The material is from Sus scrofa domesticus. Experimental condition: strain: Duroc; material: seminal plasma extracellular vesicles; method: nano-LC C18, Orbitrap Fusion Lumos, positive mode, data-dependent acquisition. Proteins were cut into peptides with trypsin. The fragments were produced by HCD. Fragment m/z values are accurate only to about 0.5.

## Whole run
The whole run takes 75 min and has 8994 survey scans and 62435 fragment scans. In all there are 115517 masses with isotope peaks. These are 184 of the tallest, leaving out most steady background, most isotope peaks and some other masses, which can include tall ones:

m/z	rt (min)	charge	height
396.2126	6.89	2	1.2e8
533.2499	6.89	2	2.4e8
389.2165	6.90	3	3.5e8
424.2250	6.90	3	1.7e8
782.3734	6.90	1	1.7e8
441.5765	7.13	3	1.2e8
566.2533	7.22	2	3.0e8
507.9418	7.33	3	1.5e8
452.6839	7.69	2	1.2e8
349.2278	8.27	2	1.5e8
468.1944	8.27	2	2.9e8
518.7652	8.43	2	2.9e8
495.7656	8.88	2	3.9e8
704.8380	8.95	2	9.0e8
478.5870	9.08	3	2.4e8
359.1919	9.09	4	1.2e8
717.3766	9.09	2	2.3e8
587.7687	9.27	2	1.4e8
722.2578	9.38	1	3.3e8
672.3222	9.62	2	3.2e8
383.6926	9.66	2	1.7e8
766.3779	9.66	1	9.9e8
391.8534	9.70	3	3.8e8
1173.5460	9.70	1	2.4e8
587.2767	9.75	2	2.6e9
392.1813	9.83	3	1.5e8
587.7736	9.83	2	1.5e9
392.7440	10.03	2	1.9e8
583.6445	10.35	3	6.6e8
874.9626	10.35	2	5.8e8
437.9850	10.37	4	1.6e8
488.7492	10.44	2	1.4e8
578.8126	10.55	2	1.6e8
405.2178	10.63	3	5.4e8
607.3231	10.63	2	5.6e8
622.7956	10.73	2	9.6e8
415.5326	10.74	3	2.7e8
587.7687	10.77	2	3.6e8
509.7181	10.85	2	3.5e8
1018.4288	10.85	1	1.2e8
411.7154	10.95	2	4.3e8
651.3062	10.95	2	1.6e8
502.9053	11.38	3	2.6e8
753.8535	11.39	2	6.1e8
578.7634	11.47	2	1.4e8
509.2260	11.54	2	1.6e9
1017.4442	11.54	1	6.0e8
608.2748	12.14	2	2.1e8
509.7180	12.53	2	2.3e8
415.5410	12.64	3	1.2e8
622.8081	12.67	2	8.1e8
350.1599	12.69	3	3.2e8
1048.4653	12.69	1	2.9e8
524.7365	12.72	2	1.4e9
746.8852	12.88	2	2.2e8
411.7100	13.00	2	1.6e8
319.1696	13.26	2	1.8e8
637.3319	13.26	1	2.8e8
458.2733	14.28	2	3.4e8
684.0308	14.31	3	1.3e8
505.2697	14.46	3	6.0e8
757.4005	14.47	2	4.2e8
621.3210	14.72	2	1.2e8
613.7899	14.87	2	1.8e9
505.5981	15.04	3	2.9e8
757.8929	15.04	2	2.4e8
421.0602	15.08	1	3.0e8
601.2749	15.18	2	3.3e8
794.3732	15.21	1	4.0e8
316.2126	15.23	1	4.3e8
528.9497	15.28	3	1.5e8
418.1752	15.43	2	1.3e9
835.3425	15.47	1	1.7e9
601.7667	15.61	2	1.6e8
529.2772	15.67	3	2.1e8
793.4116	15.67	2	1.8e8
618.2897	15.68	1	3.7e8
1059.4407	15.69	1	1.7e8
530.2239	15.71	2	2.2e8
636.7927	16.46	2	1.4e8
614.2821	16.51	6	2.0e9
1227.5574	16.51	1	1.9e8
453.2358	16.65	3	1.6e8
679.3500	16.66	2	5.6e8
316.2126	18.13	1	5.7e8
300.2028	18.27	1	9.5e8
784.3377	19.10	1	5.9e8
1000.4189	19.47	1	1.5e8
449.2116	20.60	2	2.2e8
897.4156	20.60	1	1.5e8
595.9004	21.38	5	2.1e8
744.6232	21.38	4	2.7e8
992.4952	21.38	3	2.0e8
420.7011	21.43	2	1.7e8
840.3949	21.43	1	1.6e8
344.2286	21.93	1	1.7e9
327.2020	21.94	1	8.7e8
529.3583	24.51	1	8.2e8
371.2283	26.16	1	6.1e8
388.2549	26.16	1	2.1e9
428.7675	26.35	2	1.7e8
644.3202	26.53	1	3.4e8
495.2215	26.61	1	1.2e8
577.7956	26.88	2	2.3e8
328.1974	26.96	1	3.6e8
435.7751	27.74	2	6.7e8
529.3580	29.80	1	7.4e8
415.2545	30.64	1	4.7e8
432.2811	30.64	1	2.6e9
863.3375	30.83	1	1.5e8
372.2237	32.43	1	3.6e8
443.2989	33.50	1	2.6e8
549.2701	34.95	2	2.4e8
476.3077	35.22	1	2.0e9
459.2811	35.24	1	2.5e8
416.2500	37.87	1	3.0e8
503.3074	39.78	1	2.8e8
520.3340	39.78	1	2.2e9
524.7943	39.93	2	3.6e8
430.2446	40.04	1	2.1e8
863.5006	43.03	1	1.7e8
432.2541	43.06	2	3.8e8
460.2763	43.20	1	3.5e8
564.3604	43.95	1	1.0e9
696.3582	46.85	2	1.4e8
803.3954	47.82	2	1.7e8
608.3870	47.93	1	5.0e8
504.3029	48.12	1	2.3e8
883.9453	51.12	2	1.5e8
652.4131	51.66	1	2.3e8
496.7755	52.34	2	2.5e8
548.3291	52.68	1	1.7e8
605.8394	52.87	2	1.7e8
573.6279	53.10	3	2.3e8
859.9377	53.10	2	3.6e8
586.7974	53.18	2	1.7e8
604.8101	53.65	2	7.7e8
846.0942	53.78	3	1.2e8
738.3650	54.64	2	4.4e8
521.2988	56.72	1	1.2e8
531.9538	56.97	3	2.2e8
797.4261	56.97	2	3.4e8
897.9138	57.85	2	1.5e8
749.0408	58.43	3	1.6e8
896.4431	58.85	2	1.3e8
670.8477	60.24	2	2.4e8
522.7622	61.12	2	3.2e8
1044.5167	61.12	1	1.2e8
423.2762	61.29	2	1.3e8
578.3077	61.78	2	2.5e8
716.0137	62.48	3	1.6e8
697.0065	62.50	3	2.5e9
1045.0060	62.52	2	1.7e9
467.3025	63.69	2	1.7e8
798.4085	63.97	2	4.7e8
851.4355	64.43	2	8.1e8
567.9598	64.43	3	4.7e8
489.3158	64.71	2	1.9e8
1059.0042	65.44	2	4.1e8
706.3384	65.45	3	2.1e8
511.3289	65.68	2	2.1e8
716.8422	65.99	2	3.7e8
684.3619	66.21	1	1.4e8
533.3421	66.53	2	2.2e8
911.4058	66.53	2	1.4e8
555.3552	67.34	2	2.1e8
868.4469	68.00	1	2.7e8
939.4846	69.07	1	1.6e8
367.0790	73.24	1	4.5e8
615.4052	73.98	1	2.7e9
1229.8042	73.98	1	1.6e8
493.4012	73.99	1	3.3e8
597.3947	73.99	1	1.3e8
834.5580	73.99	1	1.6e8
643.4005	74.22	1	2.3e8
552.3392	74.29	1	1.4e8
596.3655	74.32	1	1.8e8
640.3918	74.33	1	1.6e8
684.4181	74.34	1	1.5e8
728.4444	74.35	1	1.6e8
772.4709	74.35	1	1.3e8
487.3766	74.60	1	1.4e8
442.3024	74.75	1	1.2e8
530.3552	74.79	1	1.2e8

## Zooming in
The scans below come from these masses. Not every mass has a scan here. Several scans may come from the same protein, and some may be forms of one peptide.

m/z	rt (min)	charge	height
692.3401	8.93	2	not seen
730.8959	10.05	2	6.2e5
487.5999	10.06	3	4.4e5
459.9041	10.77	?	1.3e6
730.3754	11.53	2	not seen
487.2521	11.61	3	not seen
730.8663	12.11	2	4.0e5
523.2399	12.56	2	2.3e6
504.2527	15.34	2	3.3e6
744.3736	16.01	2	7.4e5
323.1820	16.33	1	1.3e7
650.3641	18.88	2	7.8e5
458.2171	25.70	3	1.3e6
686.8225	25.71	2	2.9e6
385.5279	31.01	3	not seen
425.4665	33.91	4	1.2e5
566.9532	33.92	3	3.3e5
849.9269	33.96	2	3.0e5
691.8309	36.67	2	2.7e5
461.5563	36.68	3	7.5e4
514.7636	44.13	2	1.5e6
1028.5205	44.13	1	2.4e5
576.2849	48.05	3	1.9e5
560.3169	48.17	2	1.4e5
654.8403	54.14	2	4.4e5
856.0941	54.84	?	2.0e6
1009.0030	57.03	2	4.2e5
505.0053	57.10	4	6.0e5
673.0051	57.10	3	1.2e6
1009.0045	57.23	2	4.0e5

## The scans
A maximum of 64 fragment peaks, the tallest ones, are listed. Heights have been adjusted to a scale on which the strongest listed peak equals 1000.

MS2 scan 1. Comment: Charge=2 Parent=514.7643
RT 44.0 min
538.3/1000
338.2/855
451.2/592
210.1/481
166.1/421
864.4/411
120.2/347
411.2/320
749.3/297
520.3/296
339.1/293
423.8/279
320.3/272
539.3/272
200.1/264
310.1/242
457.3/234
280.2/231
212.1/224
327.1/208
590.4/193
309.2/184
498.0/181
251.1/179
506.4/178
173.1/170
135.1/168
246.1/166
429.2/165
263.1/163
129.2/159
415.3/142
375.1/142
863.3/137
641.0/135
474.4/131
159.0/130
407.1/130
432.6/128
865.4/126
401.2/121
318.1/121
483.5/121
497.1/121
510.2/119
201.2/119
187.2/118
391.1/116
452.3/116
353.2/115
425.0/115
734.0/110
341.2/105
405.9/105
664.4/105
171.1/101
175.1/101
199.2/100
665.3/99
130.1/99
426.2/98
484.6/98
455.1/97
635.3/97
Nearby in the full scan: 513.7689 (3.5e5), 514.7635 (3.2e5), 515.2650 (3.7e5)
Rank 1: SLHLSPNNF (confident)
Protein: Beta-hexosaminidase subunit beta (HEXB, Q29548)
Explained peaks:
y_1 +F: 166.1
y_2 +N: 280.2
b_2 +SL: 201.2
b_3 +H: 338.2
b_4 +L: 451.2
b_5 +S: 538.3
b_6 +P: 635.3
b_7 +N: 749.3
b_8 +N: 863.3
y_2-NH3: 263.1
b_3-H2O: 320.3
b_5-H2O: 520.3
a_2: 173.1
a_3: 310.1
F immonium: 120.2
b_4 13C: 452.3
b_5 13C: 539.3

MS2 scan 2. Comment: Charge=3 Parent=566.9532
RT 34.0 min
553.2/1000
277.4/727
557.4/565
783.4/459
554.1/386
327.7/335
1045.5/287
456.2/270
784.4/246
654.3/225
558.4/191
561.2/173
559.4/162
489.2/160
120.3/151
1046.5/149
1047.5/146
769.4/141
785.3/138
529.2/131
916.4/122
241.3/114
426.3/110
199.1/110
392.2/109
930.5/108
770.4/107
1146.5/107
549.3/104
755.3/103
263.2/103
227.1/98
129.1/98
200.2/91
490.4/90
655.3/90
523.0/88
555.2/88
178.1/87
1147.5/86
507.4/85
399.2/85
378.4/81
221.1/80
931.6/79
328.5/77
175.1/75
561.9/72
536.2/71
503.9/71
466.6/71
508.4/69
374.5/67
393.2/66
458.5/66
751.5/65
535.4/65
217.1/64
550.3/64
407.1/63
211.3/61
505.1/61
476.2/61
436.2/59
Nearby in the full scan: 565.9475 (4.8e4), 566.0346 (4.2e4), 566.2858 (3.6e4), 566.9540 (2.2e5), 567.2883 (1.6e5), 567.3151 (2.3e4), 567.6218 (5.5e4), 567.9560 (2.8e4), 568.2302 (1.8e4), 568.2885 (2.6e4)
Rank 1: GIRVMPEFDTPGHSR (confident)
Protein: Beta-hexosaminidase subunit beta (HEXB, Q29548)
Explained peaks:
y_1 +R: 175.1
y_3 +HS: 399.2
y_4 +G: 456.2
y_5 +P: 553.2
y_5++: 277.4
y_7 +DT: 769.4
y_8 +F: 916.4
b_4: 426.3
b_5 +M: 557.4
b_7 +PE: 783.4
b_7++: 392.2
b_8 +F: 930.5
b_10 +DT: 1146.5
y_5-H2O: 535.4
y_5-NH3: 536.2
b_6++ or y_6++: 327.7
y_6 or b_6: 654.3
y_9 or b_9: 1045.5
prec-H2O+++: 561.2
y_5 13C: 554.1
b_5 13C: 558.4
b_7 13C: 784.4
b_8 13C: 931.6
b_10 13C: 1147.5

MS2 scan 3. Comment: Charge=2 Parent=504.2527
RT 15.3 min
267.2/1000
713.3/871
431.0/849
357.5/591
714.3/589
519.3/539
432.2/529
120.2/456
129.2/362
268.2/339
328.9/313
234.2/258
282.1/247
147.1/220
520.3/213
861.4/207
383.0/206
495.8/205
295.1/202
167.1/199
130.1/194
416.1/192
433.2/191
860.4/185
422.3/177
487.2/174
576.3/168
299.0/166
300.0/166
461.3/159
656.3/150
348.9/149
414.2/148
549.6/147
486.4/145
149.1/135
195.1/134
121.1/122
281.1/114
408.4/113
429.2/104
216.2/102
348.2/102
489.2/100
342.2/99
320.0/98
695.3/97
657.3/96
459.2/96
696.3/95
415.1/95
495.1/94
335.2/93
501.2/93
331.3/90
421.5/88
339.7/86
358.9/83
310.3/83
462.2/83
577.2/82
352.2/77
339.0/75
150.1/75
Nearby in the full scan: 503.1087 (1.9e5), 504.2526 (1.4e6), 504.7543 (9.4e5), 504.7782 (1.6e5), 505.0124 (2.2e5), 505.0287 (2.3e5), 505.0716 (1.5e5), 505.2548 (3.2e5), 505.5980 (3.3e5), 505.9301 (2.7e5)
Rank 1: FFGHSPTSK (confident)
Protein: Beta-hexosaminidase subunit beta (HEXB, Q29548)
Explained peaks:
y_1 +K: 147.1
y_2 +S: 234.2
y_3 +T: 335.2
y_4 +P: 432.2
y_5 +S: 519.3
y_6 +H: 656.3
y_6++: 328.9
y_7 +G: 713.3
y_7++: 357.5
y_8 +F: 860.4
b_2 +FF: 295.1
b_3 +G: 352.2
b_4 +H: 489.2
b_5 +S: 576.3
b_8 +PTS: 861.4
y_1-H2O: 129.2
y_2-H2O: 216.2
y_4-H2O: 414.2
y_5-H2O: 501.2
y_7-H2O: 695.3
a_2: 267.2
y_8++ or b_8++: 431.0
y_4 13C: 433.2
y_5 13C: 520.3
b_5 13C: 577.2

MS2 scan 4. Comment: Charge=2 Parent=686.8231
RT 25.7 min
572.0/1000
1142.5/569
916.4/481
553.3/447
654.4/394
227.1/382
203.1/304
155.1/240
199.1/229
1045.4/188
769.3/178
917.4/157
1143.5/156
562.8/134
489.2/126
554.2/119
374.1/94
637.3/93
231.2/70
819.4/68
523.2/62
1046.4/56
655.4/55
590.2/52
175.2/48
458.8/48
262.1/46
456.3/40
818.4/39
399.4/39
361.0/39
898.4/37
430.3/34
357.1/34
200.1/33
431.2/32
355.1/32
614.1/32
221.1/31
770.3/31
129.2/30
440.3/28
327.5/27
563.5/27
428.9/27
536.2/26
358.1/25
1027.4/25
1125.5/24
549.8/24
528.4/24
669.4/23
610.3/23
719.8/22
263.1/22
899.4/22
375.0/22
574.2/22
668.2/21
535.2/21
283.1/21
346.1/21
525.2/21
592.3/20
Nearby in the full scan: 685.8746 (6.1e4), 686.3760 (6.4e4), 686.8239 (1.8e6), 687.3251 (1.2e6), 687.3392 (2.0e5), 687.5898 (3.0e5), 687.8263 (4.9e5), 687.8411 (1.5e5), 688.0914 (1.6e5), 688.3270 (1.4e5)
Relative to scan 2, the neutral mass is about 326.21 Da lighter. Recurring here: scan 2's y_1, y_4, y_5, y_7 and y_8. Moved by the same mass: that scan's b_5 to 231.2 (b_2 here).
Rank 1: VMPEFDTPGHSR (confident)
Protein: Beta-hexosaminidase subunit beta (HEXB, Q29548)
Explained peaks:
y_1 +R: 175.2
y_2 +S: 262.1
y_4 +GH: 456.3
y_5 +P: 553.3
y_6 +T: 654.4
y_7 +D: 769.3
y_8 +F: 916.4
y_8++: 458.8
y_9 +E: 1045.4
y_10 +P: 1142.5
y_10++: 572.0
b_2 +VM: 231.2
b_8: 917.4
y_5-H2O: 535.2
y_5-NH3: 536.2
y_8-H2O: 898.4
y_9-H2O: 1027.4
y_10-NH3: 1125.5
y_10-H2O++: 562.8
a_2: 203.1
y_6-NH3 or y_11++: 637.3
y_5 13C: 554.2
y_6 13C: 655.4
y_7 13C: 770.3
y_9 13C: 1046.4
y_10 13C: 1143.5

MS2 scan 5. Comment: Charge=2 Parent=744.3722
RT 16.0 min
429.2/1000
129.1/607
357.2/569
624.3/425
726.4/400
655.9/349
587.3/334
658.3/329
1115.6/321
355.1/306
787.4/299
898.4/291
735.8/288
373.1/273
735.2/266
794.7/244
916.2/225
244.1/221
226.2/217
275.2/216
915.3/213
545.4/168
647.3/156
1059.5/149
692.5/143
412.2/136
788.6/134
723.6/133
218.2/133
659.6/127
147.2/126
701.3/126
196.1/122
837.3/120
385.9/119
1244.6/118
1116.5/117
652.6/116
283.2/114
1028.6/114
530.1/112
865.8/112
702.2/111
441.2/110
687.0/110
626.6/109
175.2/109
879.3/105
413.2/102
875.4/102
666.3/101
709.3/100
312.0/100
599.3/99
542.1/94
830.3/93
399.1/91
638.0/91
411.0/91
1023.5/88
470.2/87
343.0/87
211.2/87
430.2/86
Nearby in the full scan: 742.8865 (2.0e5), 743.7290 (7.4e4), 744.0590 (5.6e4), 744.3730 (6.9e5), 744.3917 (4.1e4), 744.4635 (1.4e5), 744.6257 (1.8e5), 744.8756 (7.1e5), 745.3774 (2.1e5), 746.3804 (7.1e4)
Rank 1: (fo)-SKESLQEAGTPNAK (likely); else S(fo)KESLQEAGTPNAK (unlikely)
The site of the modification is ambiguous.
Protein: a variant or close relative of Monocarboxylate transporter 1 (A0A480TEI8)
Explained peaks under the best match:
y_1 +K: 147.2
y_2 +A: 218.2
y_4 +PN: 429.2
y_6 +GT: 587.3
y_7 +A: 658.3
y_8 +E: 787.4
y_9 +Q: 915.3
y_10 +L: 1028.6
y_11 +S: 1115.6
y_12 +E: 1244.6
y_13++ +K: 687.0
b_2 +(fo)-SK: 244.1
b_3 +E: 373.1
b_6 +SLQ: 701.3
b_7 +E: 830.3
b_10 +AGT: 1059.5
y_1-H2O: 129.1
y_4-NH3: 412.2
y_9-NH3: 898.4
b_3-H2O: 355.1
prec-H2O++: 735.2
y_4 13C: 430.2
y_11 13C: 1116.5

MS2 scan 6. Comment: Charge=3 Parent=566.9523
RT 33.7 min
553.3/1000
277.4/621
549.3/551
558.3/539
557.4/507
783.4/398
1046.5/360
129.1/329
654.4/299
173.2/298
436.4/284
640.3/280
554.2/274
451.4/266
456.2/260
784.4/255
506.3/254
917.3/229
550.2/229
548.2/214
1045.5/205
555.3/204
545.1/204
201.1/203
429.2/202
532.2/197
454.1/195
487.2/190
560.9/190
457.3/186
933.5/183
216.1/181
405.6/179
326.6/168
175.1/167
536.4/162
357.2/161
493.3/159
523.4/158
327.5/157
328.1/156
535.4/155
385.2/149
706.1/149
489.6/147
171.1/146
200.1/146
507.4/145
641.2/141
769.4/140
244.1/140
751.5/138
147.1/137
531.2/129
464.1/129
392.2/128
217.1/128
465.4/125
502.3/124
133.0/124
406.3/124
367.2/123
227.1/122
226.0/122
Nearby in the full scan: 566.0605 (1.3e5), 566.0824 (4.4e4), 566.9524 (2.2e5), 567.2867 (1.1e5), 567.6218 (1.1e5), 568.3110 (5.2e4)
The same precursor as scan 2 and at about the same time. Shared peaks include scan 2's b_5, b_7, b_7++, y_1, y_4, y_5, y_5++ and y_7.
Rank 1: GIRVMPEFDTPGHSR (confident)
Protein: Beta-hexosaminidase subunit beta (HEXB, Q29548)
Explained peaks:
y_1 +R: 175.1
y_3++ +HS: 200.1
y_4 +G: 456.2
y_5 +P: 553.3
y_5++: 277.4
y_7 +DT: 769.4
y_7++: 385.2
b_2 +GI: 171.1
b_5 +RVM: 557.4
b_7 +PE: 783.4
b_7++: 392.2
y_2-H2O: 244.1
y_9++ or b_9++: 523.4
y_6 or b_6: 654.4
y_9 or b_9: 1045.5
y_5 13C: 554.2
b_7 13C: 784.4

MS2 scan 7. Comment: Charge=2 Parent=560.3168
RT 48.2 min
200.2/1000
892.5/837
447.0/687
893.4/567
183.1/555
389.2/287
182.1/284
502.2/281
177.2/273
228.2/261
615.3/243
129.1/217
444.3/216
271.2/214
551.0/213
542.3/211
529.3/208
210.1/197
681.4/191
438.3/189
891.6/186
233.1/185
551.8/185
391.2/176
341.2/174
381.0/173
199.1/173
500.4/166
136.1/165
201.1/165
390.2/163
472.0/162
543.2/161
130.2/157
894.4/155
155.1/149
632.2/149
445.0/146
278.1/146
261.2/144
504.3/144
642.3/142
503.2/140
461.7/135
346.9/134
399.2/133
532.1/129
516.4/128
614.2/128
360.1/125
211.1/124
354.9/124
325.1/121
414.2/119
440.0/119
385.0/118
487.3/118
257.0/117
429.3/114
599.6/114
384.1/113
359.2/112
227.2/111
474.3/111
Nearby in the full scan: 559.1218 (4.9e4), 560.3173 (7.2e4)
Rank 1: QVPYQIIMK (confident)
Protein: Di-N-acetylchitobiase (CTBS, F1SAG3)
Explained peaks:
y_2 +MK: 278.1
y_3 +I: 391.2
y_4 +I: 504.3
y_5 +Q: 632.2
y_7 +PY: 892.5
y_7++: 447.0
b_2 +QV: 228.2
b_3 +P: 325.1
y_1-H2O: 129.1
y_2-NH3: 261.2
b_2-H2O: 210.1
a_2: 200.2
Y immonium: 136.1
y_7 13C: 893.4

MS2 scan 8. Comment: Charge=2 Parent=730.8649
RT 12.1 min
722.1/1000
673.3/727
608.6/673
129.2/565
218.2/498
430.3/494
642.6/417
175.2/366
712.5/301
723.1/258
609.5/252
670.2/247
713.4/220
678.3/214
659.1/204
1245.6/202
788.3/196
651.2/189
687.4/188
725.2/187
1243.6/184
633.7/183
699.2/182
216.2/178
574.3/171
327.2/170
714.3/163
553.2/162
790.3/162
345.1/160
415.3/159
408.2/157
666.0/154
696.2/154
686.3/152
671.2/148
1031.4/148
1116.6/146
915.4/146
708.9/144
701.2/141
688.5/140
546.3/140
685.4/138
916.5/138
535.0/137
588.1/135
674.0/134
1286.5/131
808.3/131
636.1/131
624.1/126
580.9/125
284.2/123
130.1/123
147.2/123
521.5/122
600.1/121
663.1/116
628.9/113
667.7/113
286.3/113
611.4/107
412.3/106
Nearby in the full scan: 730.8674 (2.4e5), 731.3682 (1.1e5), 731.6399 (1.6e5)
Rank 1: SKESLQEAGTPN(deam)AK (confident)
Protein: a variant or close relative of Monocarboxylate transporter 1 (A0A480TEI8)
Explained peaks:
y_1 +K: 147.2
y_2 +A: 218.2
y_4 +PN(deam): 430.3
y_8: 788.3
y_9 +Q: 916.5
y_11 +SL: 1116.6
y_12 +E: 1245.6
y_13++ +K: 687.4
b_2 +SK: 216.2
b_3 +E: 345.1
b_6 +SLQ: 673.3
b_10: 1031.4
b_12 +PN(deam): 1243.6
y_1-H2O: 129.2
y_4-H2O: 412.3
b_3-H2O: 327.2
b_4-NH3: 415.3
prec-H2O++: 722.1

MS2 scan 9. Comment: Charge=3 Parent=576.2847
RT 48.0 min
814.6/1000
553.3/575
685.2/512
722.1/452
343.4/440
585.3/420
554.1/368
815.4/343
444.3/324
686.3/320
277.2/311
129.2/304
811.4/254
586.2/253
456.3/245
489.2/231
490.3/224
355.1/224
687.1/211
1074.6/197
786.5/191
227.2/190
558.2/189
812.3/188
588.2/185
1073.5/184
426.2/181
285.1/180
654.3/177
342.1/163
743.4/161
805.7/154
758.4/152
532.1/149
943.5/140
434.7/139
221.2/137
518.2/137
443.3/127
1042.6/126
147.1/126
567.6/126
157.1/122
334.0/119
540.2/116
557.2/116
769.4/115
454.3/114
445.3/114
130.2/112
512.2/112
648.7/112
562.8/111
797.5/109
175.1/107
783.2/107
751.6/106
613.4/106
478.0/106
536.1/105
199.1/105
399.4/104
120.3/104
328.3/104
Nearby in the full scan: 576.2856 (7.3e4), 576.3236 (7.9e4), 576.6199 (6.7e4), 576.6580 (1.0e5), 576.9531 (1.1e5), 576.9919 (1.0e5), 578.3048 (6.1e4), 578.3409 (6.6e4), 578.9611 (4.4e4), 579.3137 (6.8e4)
Against scan 2, the neutral mass is about 27.99 Da heavier. Recurring here: scan 2's y_1, y_4, y_5, y_5++ and y_7. Shifted by that mass: that scan's b_4 to 454.3, b_5 to 585.3, b_7 to 811.4.
Rank 1: (fo)-GIRVMPEFDTPGHSR (likely)
Protein: Beta-hexosaminidase subunit beta (HEXB, Q29548), if the peptide is right
Explained peaks:
y_1 +R: 175.1
y_4 +GHS: 456.3
y_5 +P: 553.3
y_5++: 277.2
y_6 +T: 654.3
y_7 +D: 769.4
b_2 +(fo)-GI: 199.1
b_3 +R: 355.1
b_4 +V: 454.3
b_5 +M: 585.3
b_7 +PE: 811.4
b_9 +FD: 1073.5
y_1-H2O: 157.1

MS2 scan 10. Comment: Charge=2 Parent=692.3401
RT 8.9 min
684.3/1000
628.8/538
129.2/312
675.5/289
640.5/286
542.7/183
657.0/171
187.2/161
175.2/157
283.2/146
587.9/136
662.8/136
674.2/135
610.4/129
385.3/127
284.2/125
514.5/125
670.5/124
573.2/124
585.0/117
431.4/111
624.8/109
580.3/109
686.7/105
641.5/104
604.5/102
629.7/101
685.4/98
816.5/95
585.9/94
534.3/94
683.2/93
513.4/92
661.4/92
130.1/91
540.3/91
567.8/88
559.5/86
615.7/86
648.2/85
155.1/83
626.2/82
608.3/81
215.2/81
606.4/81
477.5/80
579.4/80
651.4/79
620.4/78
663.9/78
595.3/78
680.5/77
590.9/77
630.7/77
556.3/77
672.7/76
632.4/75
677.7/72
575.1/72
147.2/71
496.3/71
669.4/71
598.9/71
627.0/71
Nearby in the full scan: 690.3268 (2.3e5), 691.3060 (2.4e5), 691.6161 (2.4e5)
Rank 1: TLSEHHVC(cam)TTAK (possible)
Protein: Di-N-acetylchitobiase (CTBS, F1SAG3), if the peptide is right
Explained peaks:
y_1 +K: 147.2
y_5: 580.3
y_7 +HV: 816.5
y_8++ +H: 477.5
b_2 +TL: 215.2
b_4 +SE: 431.4
y_1-H2O: 129.2
a_2: 187.2
a_5: 540.3
prec-H2O++: 683.2

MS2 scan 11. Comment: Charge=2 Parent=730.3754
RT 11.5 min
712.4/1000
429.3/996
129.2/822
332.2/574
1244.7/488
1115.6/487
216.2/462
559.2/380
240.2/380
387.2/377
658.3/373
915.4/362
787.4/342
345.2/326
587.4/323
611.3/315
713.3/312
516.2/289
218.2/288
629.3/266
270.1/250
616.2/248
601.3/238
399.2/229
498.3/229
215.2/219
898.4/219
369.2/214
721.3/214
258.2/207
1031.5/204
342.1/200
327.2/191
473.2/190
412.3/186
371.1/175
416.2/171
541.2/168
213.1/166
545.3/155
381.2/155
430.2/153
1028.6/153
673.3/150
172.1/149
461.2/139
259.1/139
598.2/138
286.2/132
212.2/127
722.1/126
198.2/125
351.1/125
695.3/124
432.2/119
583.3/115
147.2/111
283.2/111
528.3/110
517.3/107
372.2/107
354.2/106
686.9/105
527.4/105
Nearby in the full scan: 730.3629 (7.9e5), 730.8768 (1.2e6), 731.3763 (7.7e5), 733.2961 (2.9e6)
Compared with scan 8, this peptide measures about 0.98 Da lighter. Recurring here: that scan's b_2, b_3, b_6, b_10, y_1 and y_2.
Rank 1: SKESLQEAGTPNAK (confident)
Protein: a variant or close relative of Monocarboxylate transporter 1 (A0A480TEI8)
Explained peaks:
y_1 +K: 147.2
y_2 +A: 218.2
y_3 +N: 332.2
y_4 +P: 429.3
y_6 +GT: 587.4
y_7 +A: 658.3
y_8 +E: 787.4
y_9 +Q: 915.4
y_10 +L: 1028.6
y_11 +S: 1115.6
y_12 +E: 1244.7
y_13++ +K: 686.9
b_2 +SK: 216.2
b_3 +E: 345.2
b_4 +S: 432.2
b_5 +L: 545.3
b_6 +Q: 673.3
b_10: 1031.5
b_10++: 516.2
y_1-H2O: 129.2
y_4-NH3: 412.3
b_2-H2O: 198.2
b_3-H2O: 327.2
b_5-H2O: 527.4
b_5-NH3: 528.3
prec-H2O++: 721.3
y_4 13C: 430.2

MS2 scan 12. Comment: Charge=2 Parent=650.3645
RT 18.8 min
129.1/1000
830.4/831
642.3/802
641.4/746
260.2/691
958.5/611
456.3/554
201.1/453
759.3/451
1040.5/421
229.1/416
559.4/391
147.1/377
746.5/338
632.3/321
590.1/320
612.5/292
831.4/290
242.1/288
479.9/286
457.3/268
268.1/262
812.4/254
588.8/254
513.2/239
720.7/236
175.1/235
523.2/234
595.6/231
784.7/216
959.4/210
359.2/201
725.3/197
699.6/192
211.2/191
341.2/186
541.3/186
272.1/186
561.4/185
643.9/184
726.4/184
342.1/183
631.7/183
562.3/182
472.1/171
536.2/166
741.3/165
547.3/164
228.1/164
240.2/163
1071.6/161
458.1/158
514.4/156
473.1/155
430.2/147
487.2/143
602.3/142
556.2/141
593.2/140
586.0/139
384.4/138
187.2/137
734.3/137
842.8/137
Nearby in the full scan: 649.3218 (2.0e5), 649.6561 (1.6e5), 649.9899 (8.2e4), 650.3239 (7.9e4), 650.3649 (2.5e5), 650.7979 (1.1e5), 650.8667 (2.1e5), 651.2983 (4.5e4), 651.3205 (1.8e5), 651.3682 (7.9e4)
Rank 1: EVIKAAESPDLK (confident)
Protein: Monocarboxylate transporter 1 (A0A480TEI8)
Explained peaks:
y_1 +K: 147.1
y_2 +L: 260.2
y_4 +PD: 472.1
y_5 +S: 559.4
y_7 +AE: 759.3
y_8 +A: 830.4
y_9 +K: 958.5
y_9++: 479.9
y_10 +I: 1071.6
y_11++ +V: 586.0
b_2 +EV: 229.1
b_5 +IKA: 541.3
b_6 +A: 612.5
b_10: 1040.5
y_1-H2O: 129.1
y_2-H2O: 242.1
b_2-H2O: 211.2
b_5-H2O: 523.2
a_2: 201.1
b_7 or y_7-H2O: 741.3
prec-H2O++: 641.4
prec-NH3++: 642.3
y_8 13C: 831.4
y_9 13C: 959.4

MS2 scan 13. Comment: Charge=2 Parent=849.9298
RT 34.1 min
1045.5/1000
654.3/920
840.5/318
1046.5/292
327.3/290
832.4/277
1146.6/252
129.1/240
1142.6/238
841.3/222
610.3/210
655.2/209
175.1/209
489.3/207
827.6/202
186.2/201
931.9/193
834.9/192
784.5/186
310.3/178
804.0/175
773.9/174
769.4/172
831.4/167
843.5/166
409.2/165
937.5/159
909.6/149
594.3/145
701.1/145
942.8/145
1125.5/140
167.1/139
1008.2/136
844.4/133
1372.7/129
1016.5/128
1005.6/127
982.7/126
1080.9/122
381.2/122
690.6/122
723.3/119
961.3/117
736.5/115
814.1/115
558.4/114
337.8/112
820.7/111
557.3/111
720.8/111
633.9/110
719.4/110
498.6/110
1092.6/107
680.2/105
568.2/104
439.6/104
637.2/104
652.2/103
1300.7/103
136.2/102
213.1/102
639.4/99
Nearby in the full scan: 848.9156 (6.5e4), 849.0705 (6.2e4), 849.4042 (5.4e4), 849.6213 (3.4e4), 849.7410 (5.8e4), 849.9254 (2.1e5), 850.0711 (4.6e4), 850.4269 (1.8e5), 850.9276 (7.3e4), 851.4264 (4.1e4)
Same neutral mass as scan 2, at another charge and at about the same time. The peaks in common include that scan's b_5, b_10, y_1 and y_7.
Rank 1: GIRVMPEFDTPGHSR (confident)
Protein: Beta-hexosaminidase subunit beta (HEXB, Q29548)
Explained peaks:
y_1 +R: 175.1
y_6: 654.3
y_7 +D: 769.4
y_9 +EF: 1045.5
y_10 +P: 1142.6
y_12 +VM: 1372.7
b_3 +GIR: 327.3
b_5 +VM: 557.3
b_10: 1146.6
b_12 +PG: 1300.7
y_3-H2O: 381.2
y_10-NH3: 1125.5
b_3-NH3: 310.3
b_4-NH3: 409.2
prec-H2O++: 840.5
y_6 13C: 655.2
y_9 13C: 1046.5

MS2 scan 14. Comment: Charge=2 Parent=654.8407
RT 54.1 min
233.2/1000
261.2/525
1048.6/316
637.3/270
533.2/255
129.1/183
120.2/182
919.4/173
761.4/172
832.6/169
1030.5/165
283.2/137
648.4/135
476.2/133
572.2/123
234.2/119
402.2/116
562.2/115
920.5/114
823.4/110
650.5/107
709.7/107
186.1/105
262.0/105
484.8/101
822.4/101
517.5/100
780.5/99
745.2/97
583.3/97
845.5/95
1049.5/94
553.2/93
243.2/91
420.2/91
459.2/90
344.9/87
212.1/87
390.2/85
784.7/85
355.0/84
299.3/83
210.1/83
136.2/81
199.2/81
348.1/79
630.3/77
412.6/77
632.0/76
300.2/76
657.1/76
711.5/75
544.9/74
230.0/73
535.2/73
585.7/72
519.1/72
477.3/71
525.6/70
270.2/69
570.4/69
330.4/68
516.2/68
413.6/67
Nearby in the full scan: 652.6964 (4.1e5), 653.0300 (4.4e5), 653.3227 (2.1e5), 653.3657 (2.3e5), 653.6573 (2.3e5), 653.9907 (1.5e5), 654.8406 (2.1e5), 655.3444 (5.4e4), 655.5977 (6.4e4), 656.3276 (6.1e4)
Rank 1: FLESALN(deam)GKTDL (confident)
Protein: Metalloreductase STEAP4 (STEAP4, F1CNZ4)
Explained peaks:
y_3 +TDL: 348.1
y_4 +K: 476.2
y_5 +G: 533.2
y_6 +N(deam): 648.4
y_7 +L: 761.4
y_9 +SA: 919.4
y_10 +E: 1048.6
b_2 +FL: 261.2
b_3 +E: 390.2
b_4 +S: 477.3
y_6-H2O: 630.3
y_10-H2O: 1030.5
b_2-H2O: 243.2
a_2: 233.2
b_4-H2O or y_4-NH3: 459.2
y_9 13C: 920.5
y_10 13C: 1049.5

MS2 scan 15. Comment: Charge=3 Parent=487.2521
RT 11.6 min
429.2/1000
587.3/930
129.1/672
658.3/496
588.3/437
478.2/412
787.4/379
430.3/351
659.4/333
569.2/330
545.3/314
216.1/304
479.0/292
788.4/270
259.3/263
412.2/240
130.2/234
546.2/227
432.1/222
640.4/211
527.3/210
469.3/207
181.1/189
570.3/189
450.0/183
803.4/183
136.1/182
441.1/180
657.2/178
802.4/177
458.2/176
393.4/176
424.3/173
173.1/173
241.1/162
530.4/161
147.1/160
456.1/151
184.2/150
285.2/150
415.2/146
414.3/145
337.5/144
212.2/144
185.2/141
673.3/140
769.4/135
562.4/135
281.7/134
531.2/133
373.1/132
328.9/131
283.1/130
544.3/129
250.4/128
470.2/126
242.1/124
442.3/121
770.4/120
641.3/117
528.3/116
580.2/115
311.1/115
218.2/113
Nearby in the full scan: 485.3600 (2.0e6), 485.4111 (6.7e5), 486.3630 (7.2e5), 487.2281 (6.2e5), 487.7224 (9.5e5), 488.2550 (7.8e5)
Same neutral mass as scan 11, at another charge and at about the same time. Shared peaks include that scan's b_5, b_6, y_1, y_2, y_4, y_6, y_7 and y_8.
Rank 1: SKESLQEAGTPNAK (confident)
Protein: a variant or close relative of Monocarboxylate transporter 1 (A0A480TEI8)
Explained peaks:
y_1 +K: 147.1
y_2 +A: 218.2
y_4 +PN: 429.2
y_5 +T: 530.4
y_6 +G: 587.3
y_7 +A: 658.3
y_8 +E: 787.4
b_2 +SK: 216.1
b_3++ +E: 173.1
b_4 +S: 432.1
b_5 +L: 545.3
b_6 +Q: 673.3
b_7 +E: 802.4
y_1-H2O: 129.1
y_4-NH3: 412.2
b_4-NH3: 415.2
b_5-H2O: 527.3
y_9++ or y_13+++: 458.2
y_4 13C: 430.3
y_6 13C: 588.3

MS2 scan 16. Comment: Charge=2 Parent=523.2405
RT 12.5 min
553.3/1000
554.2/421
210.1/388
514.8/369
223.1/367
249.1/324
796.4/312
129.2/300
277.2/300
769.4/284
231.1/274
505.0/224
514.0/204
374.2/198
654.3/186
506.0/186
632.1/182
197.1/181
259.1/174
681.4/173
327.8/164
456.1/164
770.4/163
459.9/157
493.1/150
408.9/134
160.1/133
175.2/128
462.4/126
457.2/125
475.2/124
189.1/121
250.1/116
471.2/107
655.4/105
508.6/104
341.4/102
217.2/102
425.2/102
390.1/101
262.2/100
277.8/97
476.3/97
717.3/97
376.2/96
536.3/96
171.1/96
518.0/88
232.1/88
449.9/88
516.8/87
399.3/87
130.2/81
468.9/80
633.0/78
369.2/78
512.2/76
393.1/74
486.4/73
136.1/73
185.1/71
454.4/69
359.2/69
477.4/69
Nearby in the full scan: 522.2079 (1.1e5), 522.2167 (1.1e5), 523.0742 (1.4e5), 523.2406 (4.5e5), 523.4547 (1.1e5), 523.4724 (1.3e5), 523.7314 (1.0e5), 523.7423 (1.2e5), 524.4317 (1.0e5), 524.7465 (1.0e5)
Compared with scan 4, the neutral mass is about 327.17 Da lighter. The peaks in common include that scan's y_1, y_2, y_4, y_5, y_6 and y_7.
Rank 1: EFDTPGHSR (confident)
Protein: Beta-hexosaminidase subunit beta (HEXB, Q29548)
Explained peaks:
y_1 +R: 175.2
y_2 +S: 262.2
y_3 +H: 399.3
y_4 +G: 456.1
y_5 +P: 553.3
y_6 +T: 654.3
y_6++: 327.8
y_7 +D: 769.4
b_4: 493.1
b_2-H2O: 259.1
b_4-H2O: 475.2
a_2: 249.1
b_2 or y_5++: 277.2
y_5 13C: 554.2
y_6 13C: 655.4
y_7 13C: 770.4

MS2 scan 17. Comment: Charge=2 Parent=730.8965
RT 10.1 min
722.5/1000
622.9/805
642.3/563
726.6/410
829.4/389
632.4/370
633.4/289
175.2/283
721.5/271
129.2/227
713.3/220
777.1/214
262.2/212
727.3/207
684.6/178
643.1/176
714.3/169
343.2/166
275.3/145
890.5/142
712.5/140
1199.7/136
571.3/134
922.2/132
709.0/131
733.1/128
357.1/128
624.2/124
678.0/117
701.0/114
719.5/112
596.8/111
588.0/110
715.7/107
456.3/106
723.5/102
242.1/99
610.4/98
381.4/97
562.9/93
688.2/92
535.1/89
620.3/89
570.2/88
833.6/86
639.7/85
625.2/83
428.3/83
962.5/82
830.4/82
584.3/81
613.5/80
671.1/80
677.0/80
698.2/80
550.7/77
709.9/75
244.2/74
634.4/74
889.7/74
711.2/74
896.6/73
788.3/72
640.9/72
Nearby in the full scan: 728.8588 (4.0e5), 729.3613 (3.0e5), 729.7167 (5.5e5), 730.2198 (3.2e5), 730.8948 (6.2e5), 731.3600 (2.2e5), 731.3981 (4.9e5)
Rank 1: KLTRTNDLQESR (probable)
Protein: Legumain (LGMN, A0A0B8RSP0)
Explained peaks:
y_1 +R: 175.2
y_2 +S: 262.2
y_5 +LQE: 632.4
y_8 +TND: 962.5
y_10++ +TR: 610.4
b_2 +KL: 242.1
b_3 +T: 343.2
b_7: 829.4
b_10 +LQE: 1199.7
y_2-H2O: 244.2
y_9-H2O++: 550.7
b_7 13C: 830.4

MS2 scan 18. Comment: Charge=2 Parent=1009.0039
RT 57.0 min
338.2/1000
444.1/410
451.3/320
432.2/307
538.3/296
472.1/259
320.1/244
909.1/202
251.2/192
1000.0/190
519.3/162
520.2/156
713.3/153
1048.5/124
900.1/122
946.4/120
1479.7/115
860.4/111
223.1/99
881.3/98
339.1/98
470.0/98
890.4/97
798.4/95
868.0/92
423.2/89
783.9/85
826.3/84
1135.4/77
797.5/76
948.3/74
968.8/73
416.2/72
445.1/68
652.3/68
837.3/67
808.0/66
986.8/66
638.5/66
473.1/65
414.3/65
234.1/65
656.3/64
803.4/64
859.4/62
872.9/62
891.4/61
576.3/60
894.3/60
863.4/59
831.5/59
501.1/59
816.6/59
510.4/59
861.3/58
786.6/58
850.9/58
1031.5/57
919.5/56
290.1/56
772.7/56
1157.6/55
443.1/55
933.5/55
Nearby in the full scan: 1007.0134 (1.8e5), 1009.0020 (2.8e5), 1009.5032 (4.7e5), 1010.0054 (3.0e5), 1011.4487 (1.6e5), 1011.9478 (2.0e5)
Relative to scan 1, the neutral mass is about 988.48 Da heavier. The peaks in common include that scan's b_3, b_4, b_5 and b_8.
Rank 1: SLHLSPNNFFFGHSPTSK (confident)
Protein: Beta-hexosaminidase subunit beta (HEXB, Q29548)
Explained peaks:
y_2 +SK: 234.1
y_4 +PT: 432.2
y_5 +S: 519.3
y_6 +H: 656.3
y_7 +G: 713.3
y_8 +F: 860.4
y_13: 1479.7
y_14++ +S: 783.9
y_16++ +HL: 909.1
b_3 +SLH: 338.2
b_4 +L: 451.3
b_5 +S: 538.3
b_8 +PNN: 863.4
b_10 +FF: 1157.6
y_4-H2O: 414.3
y_16-H2O++: 900.1
b_3-H2O: 320.1
a_4: 423.2
a_5: 510.4
prec-H2O++: 1000.0
y_8 13C: 861.3

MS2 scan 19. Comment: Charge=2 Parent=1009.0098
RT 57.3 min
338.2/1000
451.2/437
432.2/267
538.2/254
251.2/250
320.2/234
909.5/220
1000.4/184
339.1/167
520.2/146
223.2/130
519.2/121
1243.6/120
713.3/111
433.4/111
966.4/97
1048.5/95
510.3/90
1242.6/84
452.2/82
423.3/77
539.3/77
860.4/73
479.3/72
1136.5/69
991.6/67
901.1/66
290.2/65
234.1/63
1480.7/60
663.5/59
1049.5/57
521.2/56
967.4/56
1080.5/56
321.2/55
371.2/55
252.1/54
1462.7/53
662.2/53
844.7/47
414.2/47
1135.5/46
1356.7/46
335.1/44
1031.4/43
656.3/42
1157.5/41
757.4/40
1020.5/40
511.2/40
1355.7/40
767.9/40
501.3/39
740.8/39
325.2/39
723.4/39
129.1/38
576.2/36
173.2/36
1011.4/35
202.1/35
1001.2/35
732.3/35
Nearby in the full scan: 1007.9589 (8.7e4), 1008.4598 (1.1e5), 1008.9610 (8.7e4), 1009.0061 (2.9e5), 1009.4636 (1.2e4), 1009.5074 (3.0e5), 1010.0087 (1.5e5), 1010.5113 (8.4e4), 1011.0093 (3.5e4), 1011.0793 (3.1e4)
Same precursor as scan 18 and at about the same time. The peaks in common include that scan's b_5, b_10, y_2, y_4, y_5, y_6, y_7 and y_8.
Rank 1: SLHLSPNNFFFGHSPTSK (probable)
Protein: Beta-hexosaminidase subunit beta (HEXB, Q29548)
Explained peaks:
y_2 +SK: 234.1
y_3 +T: 335.1
y_4 +P: 432.2
y_5 +S: 519.2
y_6 +H: 656.3
y_7 +G: 713.3
y_8 +F: 860.4
b_3 +SLH: 338.2
b_4 +L: 451.2
b_5 +S: 538.2
b_10: 1157.5
y_1-H2O: 129.1
y_4-H2O: 414.2
y_5-H2O: 501.3
y_10-H2O: 1136.5
y_13-NH3: 1462.7
b_3-H2O: 320.2
b_5-H2O: 520.2
b_7-NH3: 732.3
b_13-H2O: 1480.7
a_2: 173.2
a_4: 423.3
a_5: 510.3
b_4 13C: 452.2
b_5-H2O 13C: 521.2
b_5 13C: 539.3

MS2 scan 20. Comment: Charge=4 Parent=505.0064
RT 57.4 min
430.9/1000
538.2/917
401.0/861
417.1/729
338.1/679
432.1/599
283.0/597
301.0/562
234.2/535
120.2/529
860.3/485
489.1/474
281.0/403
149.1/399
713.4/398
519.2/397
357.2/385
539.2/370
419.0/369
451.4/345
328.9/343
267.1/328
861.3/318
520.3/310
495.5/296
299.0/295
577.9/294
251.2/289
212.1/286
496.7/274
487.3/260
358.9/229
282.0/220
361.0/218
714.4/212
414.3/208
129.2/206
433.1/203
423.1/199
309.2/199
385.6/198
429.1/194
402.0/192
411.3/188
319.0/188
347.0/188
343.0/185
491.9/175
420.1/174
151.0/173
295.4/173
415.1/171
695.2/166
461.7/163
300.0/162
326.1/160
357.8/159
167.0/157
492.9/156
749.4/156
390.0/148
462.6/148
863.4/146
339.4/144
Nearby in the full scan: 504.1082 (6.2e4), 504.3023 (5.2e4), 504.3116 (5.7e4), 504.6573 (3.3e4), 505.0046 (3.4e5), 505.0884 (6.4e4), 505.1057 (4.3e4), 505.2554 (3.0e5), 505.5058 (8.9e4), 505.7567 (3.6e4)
Same neutral mass as scan 18, at another charge and at about the same time. Shared peaks include scan 18's b_3, b_4, b_5, b_8, y_2, y_5, y_7 and y_8.
Rank 1: SLHLSPNNFFFGHSPTSK (confident)
Protein: Beta-hexosaminidase subunit beta (HEXB, Q29548)
Explained peaks:
y_2 +SK: 234.2
y_5 +SPT: 519.2
y_6++ +H: 328.9
y_7 +G: 713.4
y_7++: 357.2
y_8 +F: 860.3
y_8++: 430.9
y_10++ +FF: 577.9
y_12+++ +NN: 461.7
b_3 +SLH: 338.1
b_4 +L: 451.4
b_5 +S: 538.2
b_7 +PN: 749.4
b_8 +N: 863.4
y_1-H2O: 129.2
F immonium: 120.2
b_5 13C: 539.2
y_7 13C: 714.4
y_8 13C: 861.3

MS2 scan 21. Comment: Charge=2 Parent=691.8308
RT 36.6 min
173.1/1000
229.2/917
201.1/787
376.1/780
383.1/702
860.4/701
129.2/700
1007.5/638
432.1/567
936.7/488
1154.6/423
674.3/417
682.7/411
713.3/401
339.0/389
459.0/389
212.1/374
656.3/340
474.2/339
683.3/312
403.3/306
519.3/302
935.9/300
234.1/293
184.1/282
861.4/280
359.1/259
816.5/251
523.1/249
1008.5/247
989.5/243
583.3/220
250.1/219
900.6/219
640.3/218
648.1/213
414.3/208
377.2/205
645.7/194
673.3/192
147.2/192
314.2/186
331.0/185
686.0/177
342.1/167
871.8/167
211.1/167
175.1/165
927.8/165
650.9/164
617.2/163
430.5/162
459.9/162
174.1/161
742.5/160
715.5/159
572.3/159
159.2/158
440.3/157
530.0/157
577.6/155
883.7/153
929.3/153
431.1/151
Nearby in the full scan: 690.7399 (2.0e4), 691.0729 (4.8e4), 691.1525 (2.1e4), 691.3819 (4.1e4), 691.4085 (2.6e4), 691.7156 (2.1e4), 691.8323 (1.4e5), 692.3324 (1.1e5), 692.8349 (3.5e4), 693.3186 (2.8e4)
Against scan 3, this peptide measures about 375.16 Da heavier. The peaks in common include that scan's y_1, y_2, y_4, y_5, y_6, y_7 and y_8.
Rank 1: NNFFFGHSPTSK (confident)
Protein: Beta-hexosaminidase subunit beta (HEXB, Q29548)
Explained peaks:
y_1 +K: 147.2
y_2 +S: 234.1
y_4 +PT: 432.1
y_5 +S: 519.3
y_6 +H: 656.3
y_7 +G: 713.3
y_8 +F: 860.4
y_9 +F: 1007.5
y_10 +F: 1154.6
b_2 +NN: 229.2
b_3 +F: 376.1
b_4 +F: 523.1
y_1-H2O: 129.2
y_4-H2O: 414.3
y_9-H2O: 989.5
b_2-H2O: 211.1
b_2-NH3: 212.1
b_3-NH3: 359.1
a_2: 201.1
prec-H2O++: 682.7
b_3 13C: 377.2
y_8 13C: 861.4
y_9 13C: 1008.5

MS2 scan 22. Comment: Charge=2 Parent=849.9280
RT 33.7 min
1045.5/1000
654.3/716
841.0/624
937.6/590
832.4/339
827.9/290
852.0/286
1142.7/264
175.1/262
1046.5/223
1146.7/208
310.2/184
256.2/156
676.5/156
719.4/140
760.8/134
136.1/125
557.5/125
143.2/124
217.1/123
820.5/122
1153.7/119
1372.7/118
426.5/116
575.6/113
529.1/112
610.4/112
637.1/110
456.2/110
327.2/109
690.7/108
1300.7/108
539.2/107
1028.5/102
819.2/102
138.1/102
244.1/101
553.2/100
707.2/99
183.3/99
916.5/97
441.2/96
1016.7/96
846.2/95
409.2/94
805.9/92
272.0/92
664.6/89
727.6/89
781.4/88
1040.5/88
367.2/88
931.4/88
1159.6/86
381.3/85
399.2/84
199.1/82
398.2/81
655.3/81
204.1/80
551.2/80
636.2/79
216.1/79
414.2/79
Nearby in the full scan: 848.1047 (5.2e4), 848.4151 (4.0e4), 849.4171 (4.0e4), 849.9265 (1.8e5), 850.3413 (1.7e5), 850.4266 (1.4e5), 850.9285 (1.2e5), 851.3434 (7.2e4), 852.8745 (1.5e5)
The same precursor as scan 13 and at about the same time. Recurring here: that scan's b_3, b_5, b_10, b_12, y_1, y_9, y_10 and y_12.
Rank 1: GIRVMPEFDTPGHSR (confident)
Protein: Beta-hexosaminidase subunit beta (HEXB, Q29548)
Explained peaks:
y_1 +R: 175.1
y_3 +HS: 399.2
y_4 +G: 456.2
y_5 +P: 553.2
y_8 +FDT: 916.5
y_9 +E: 1045.5
y_10 +P: 1142.7
y_12 +VM: 1372.7
b_3 +GIR: 327.2
b_4 +V: 426.5
b_5 +M: 557.5
b_10: 1146.7
b_12 +PG: 1300.7
y_3-H2O: 381.3
b_3-NH3: 310.2
b_4-NH3: 409.2
b_5-H2O: 539.2
a_2: 143.2
y_6 or b_6: 654.3
b_9-NH3 or y_9-NH3: 1028.5
prec-H2O++: 841.0
y_9 13C: 1046.5

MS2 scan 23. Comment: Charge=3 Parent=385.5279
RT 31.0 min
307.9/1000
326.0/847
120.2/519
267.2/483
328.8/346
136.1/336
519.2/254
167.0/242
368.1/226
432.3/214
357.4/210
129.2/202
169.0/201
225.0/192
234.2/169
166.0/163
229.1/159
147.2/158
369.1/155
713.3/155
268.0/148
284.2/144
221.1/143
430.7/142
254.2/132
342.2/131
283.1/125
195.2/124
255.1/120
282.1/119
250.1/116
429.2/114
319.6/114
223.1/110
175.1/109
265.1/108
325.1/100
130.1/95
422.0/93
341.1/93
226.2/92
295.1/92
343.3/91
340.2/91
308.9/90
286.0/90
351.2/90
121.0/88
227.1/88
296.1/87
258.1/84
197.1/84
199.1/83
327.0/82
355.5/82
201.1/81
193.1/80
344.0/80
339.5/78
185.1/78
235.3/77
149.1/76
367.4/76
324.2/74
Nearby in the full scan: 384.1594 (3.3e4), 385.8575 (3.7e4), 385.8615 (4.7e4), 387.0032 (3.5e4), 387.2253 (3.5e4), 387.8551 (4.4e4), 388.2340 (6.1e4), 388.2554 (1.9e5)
Against scan 3, this peptide measures about 147.07 Da heavier. Shared peaks include that scan's b_2, y_1, y_2, y_4, y_5, y_6++, y_7 and y_7++.
Rank 1: FFFGHSPTSK (confident)
Protein: Beta-hexosaminidase subunit beta (HEXB, Q29548)
Explained peaks:
y_1 +K: 147.2
y_2 +S: 234.2
y_4 +PT: 432.3
y_5 +S: 519.2
y_6++ +H: 328.8
y_7 +G: 713.3
y_7++: 357.4
y_8++ +F: 430.7
b_2 +FF: 295.1
y_1-H2O: 129.2
a_2: 267.2
F immonium: 120.2

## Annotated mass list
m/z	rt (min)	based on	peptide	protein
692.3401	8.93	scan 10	TLSEHHVC(cam)TTAK (uncertain)	CTBS, if the peptide is right
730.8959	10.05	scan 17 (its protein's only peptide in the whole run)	KLTRTNDLQESR	LGMN (rests on one peptide)
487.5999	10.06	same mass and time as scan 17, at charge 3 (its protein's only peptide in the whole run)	KLTRTNDLQESR	LGMN (rests on one peptide)
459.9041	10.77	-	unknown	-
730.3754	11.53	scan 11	SKESLQEAGTPNAK	a variant or close relative of Monocarboxylate transporter 1 (A0A480TEI8)
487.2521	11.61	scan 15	SKESLQEAGTPNAK	a variant or close relative of Monocarboxylate transporter 1 (A0A480TEI8)
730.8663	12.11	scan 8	SKESLQEAGTPN(deam)AK	a variant or close relative of Monocarboxylate transporter 1 (A0A480TEI8)
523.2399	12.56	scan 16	EFDTPGHSR	HEXB
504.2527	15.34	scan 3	FFGHSPTSK	HEXB
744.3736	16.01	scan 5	(fo)-SKESLQEAGTPNAK (site uncertain)	a variant or close relative of Monocarboxylate transporter 1 (A0A480TEI8)
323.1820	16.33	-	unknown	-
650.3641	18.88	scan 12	EVIKAAESPDLK	Monocarboxylate transporter 1 (A0A480TEI8)
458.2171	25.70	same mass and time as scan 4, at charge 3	VMPEFDTPGHSR	HEXB
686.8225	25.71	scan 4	VMPEFDTPGHSR	HEXB
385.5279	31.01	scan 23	FFFGHSPTSK	HEXB
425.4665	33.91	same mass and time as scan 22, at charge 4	GIRVMPEFDTPGHSR	HEXB
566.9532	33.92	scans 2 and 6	GIRVMPEFDTPGHSR	HEXB
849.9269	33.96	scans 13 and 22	GIRVMPEFDTPGHSR	HEXB
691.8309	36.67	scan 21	NNFFFGHSPTSK	HEXB
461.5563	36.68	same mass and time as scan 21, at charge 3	NNFFFGHSPTSK	HEXB
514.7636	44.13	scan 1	SLHLSPNNF	HEXB
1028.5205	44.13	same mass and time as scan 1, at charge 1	SLHLSPNNF	HEXB
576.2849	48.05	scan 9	(fo)-GIRVMPEFDTPGHSR (uncertain)	HEXB, if the peptide is right
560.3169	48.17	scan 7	QVPYQIIMK	CTBS
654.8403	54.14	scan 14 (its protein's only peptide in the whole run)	FLESALN(deam)GKTDL	STEAP4 (rests on one peptide)
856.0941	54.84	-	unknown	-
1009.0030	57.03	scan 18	SLHLSPNNFFFGHSPTSK	HEXB
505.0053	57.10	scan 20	SLHLSPNNFFFGHSPTSK	HEXB
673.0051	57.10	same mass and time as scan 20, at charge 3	SLHLSPNNFFFGHSPTSK	HEXB
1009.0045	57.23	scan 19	SLHLSPNNFFFGHSPTSK	HEXB

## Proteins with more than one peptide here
- Scans 1, 2, 3, 4, 6, 13, 16, 18, 19, 20, 21, 22 and 23: 8 peptides of Beta-hexosaminidase subunit beta (HEXB, Q29548). These scans cover residues 45-62 and 256-270 of its 531 residues. Scan 9 may belong here too.
- Scans 5, 8, 11, 12 and 15: 2 peptides of Monocarboxylate transporter 1 (A0A480TEI8) or of its close relatives.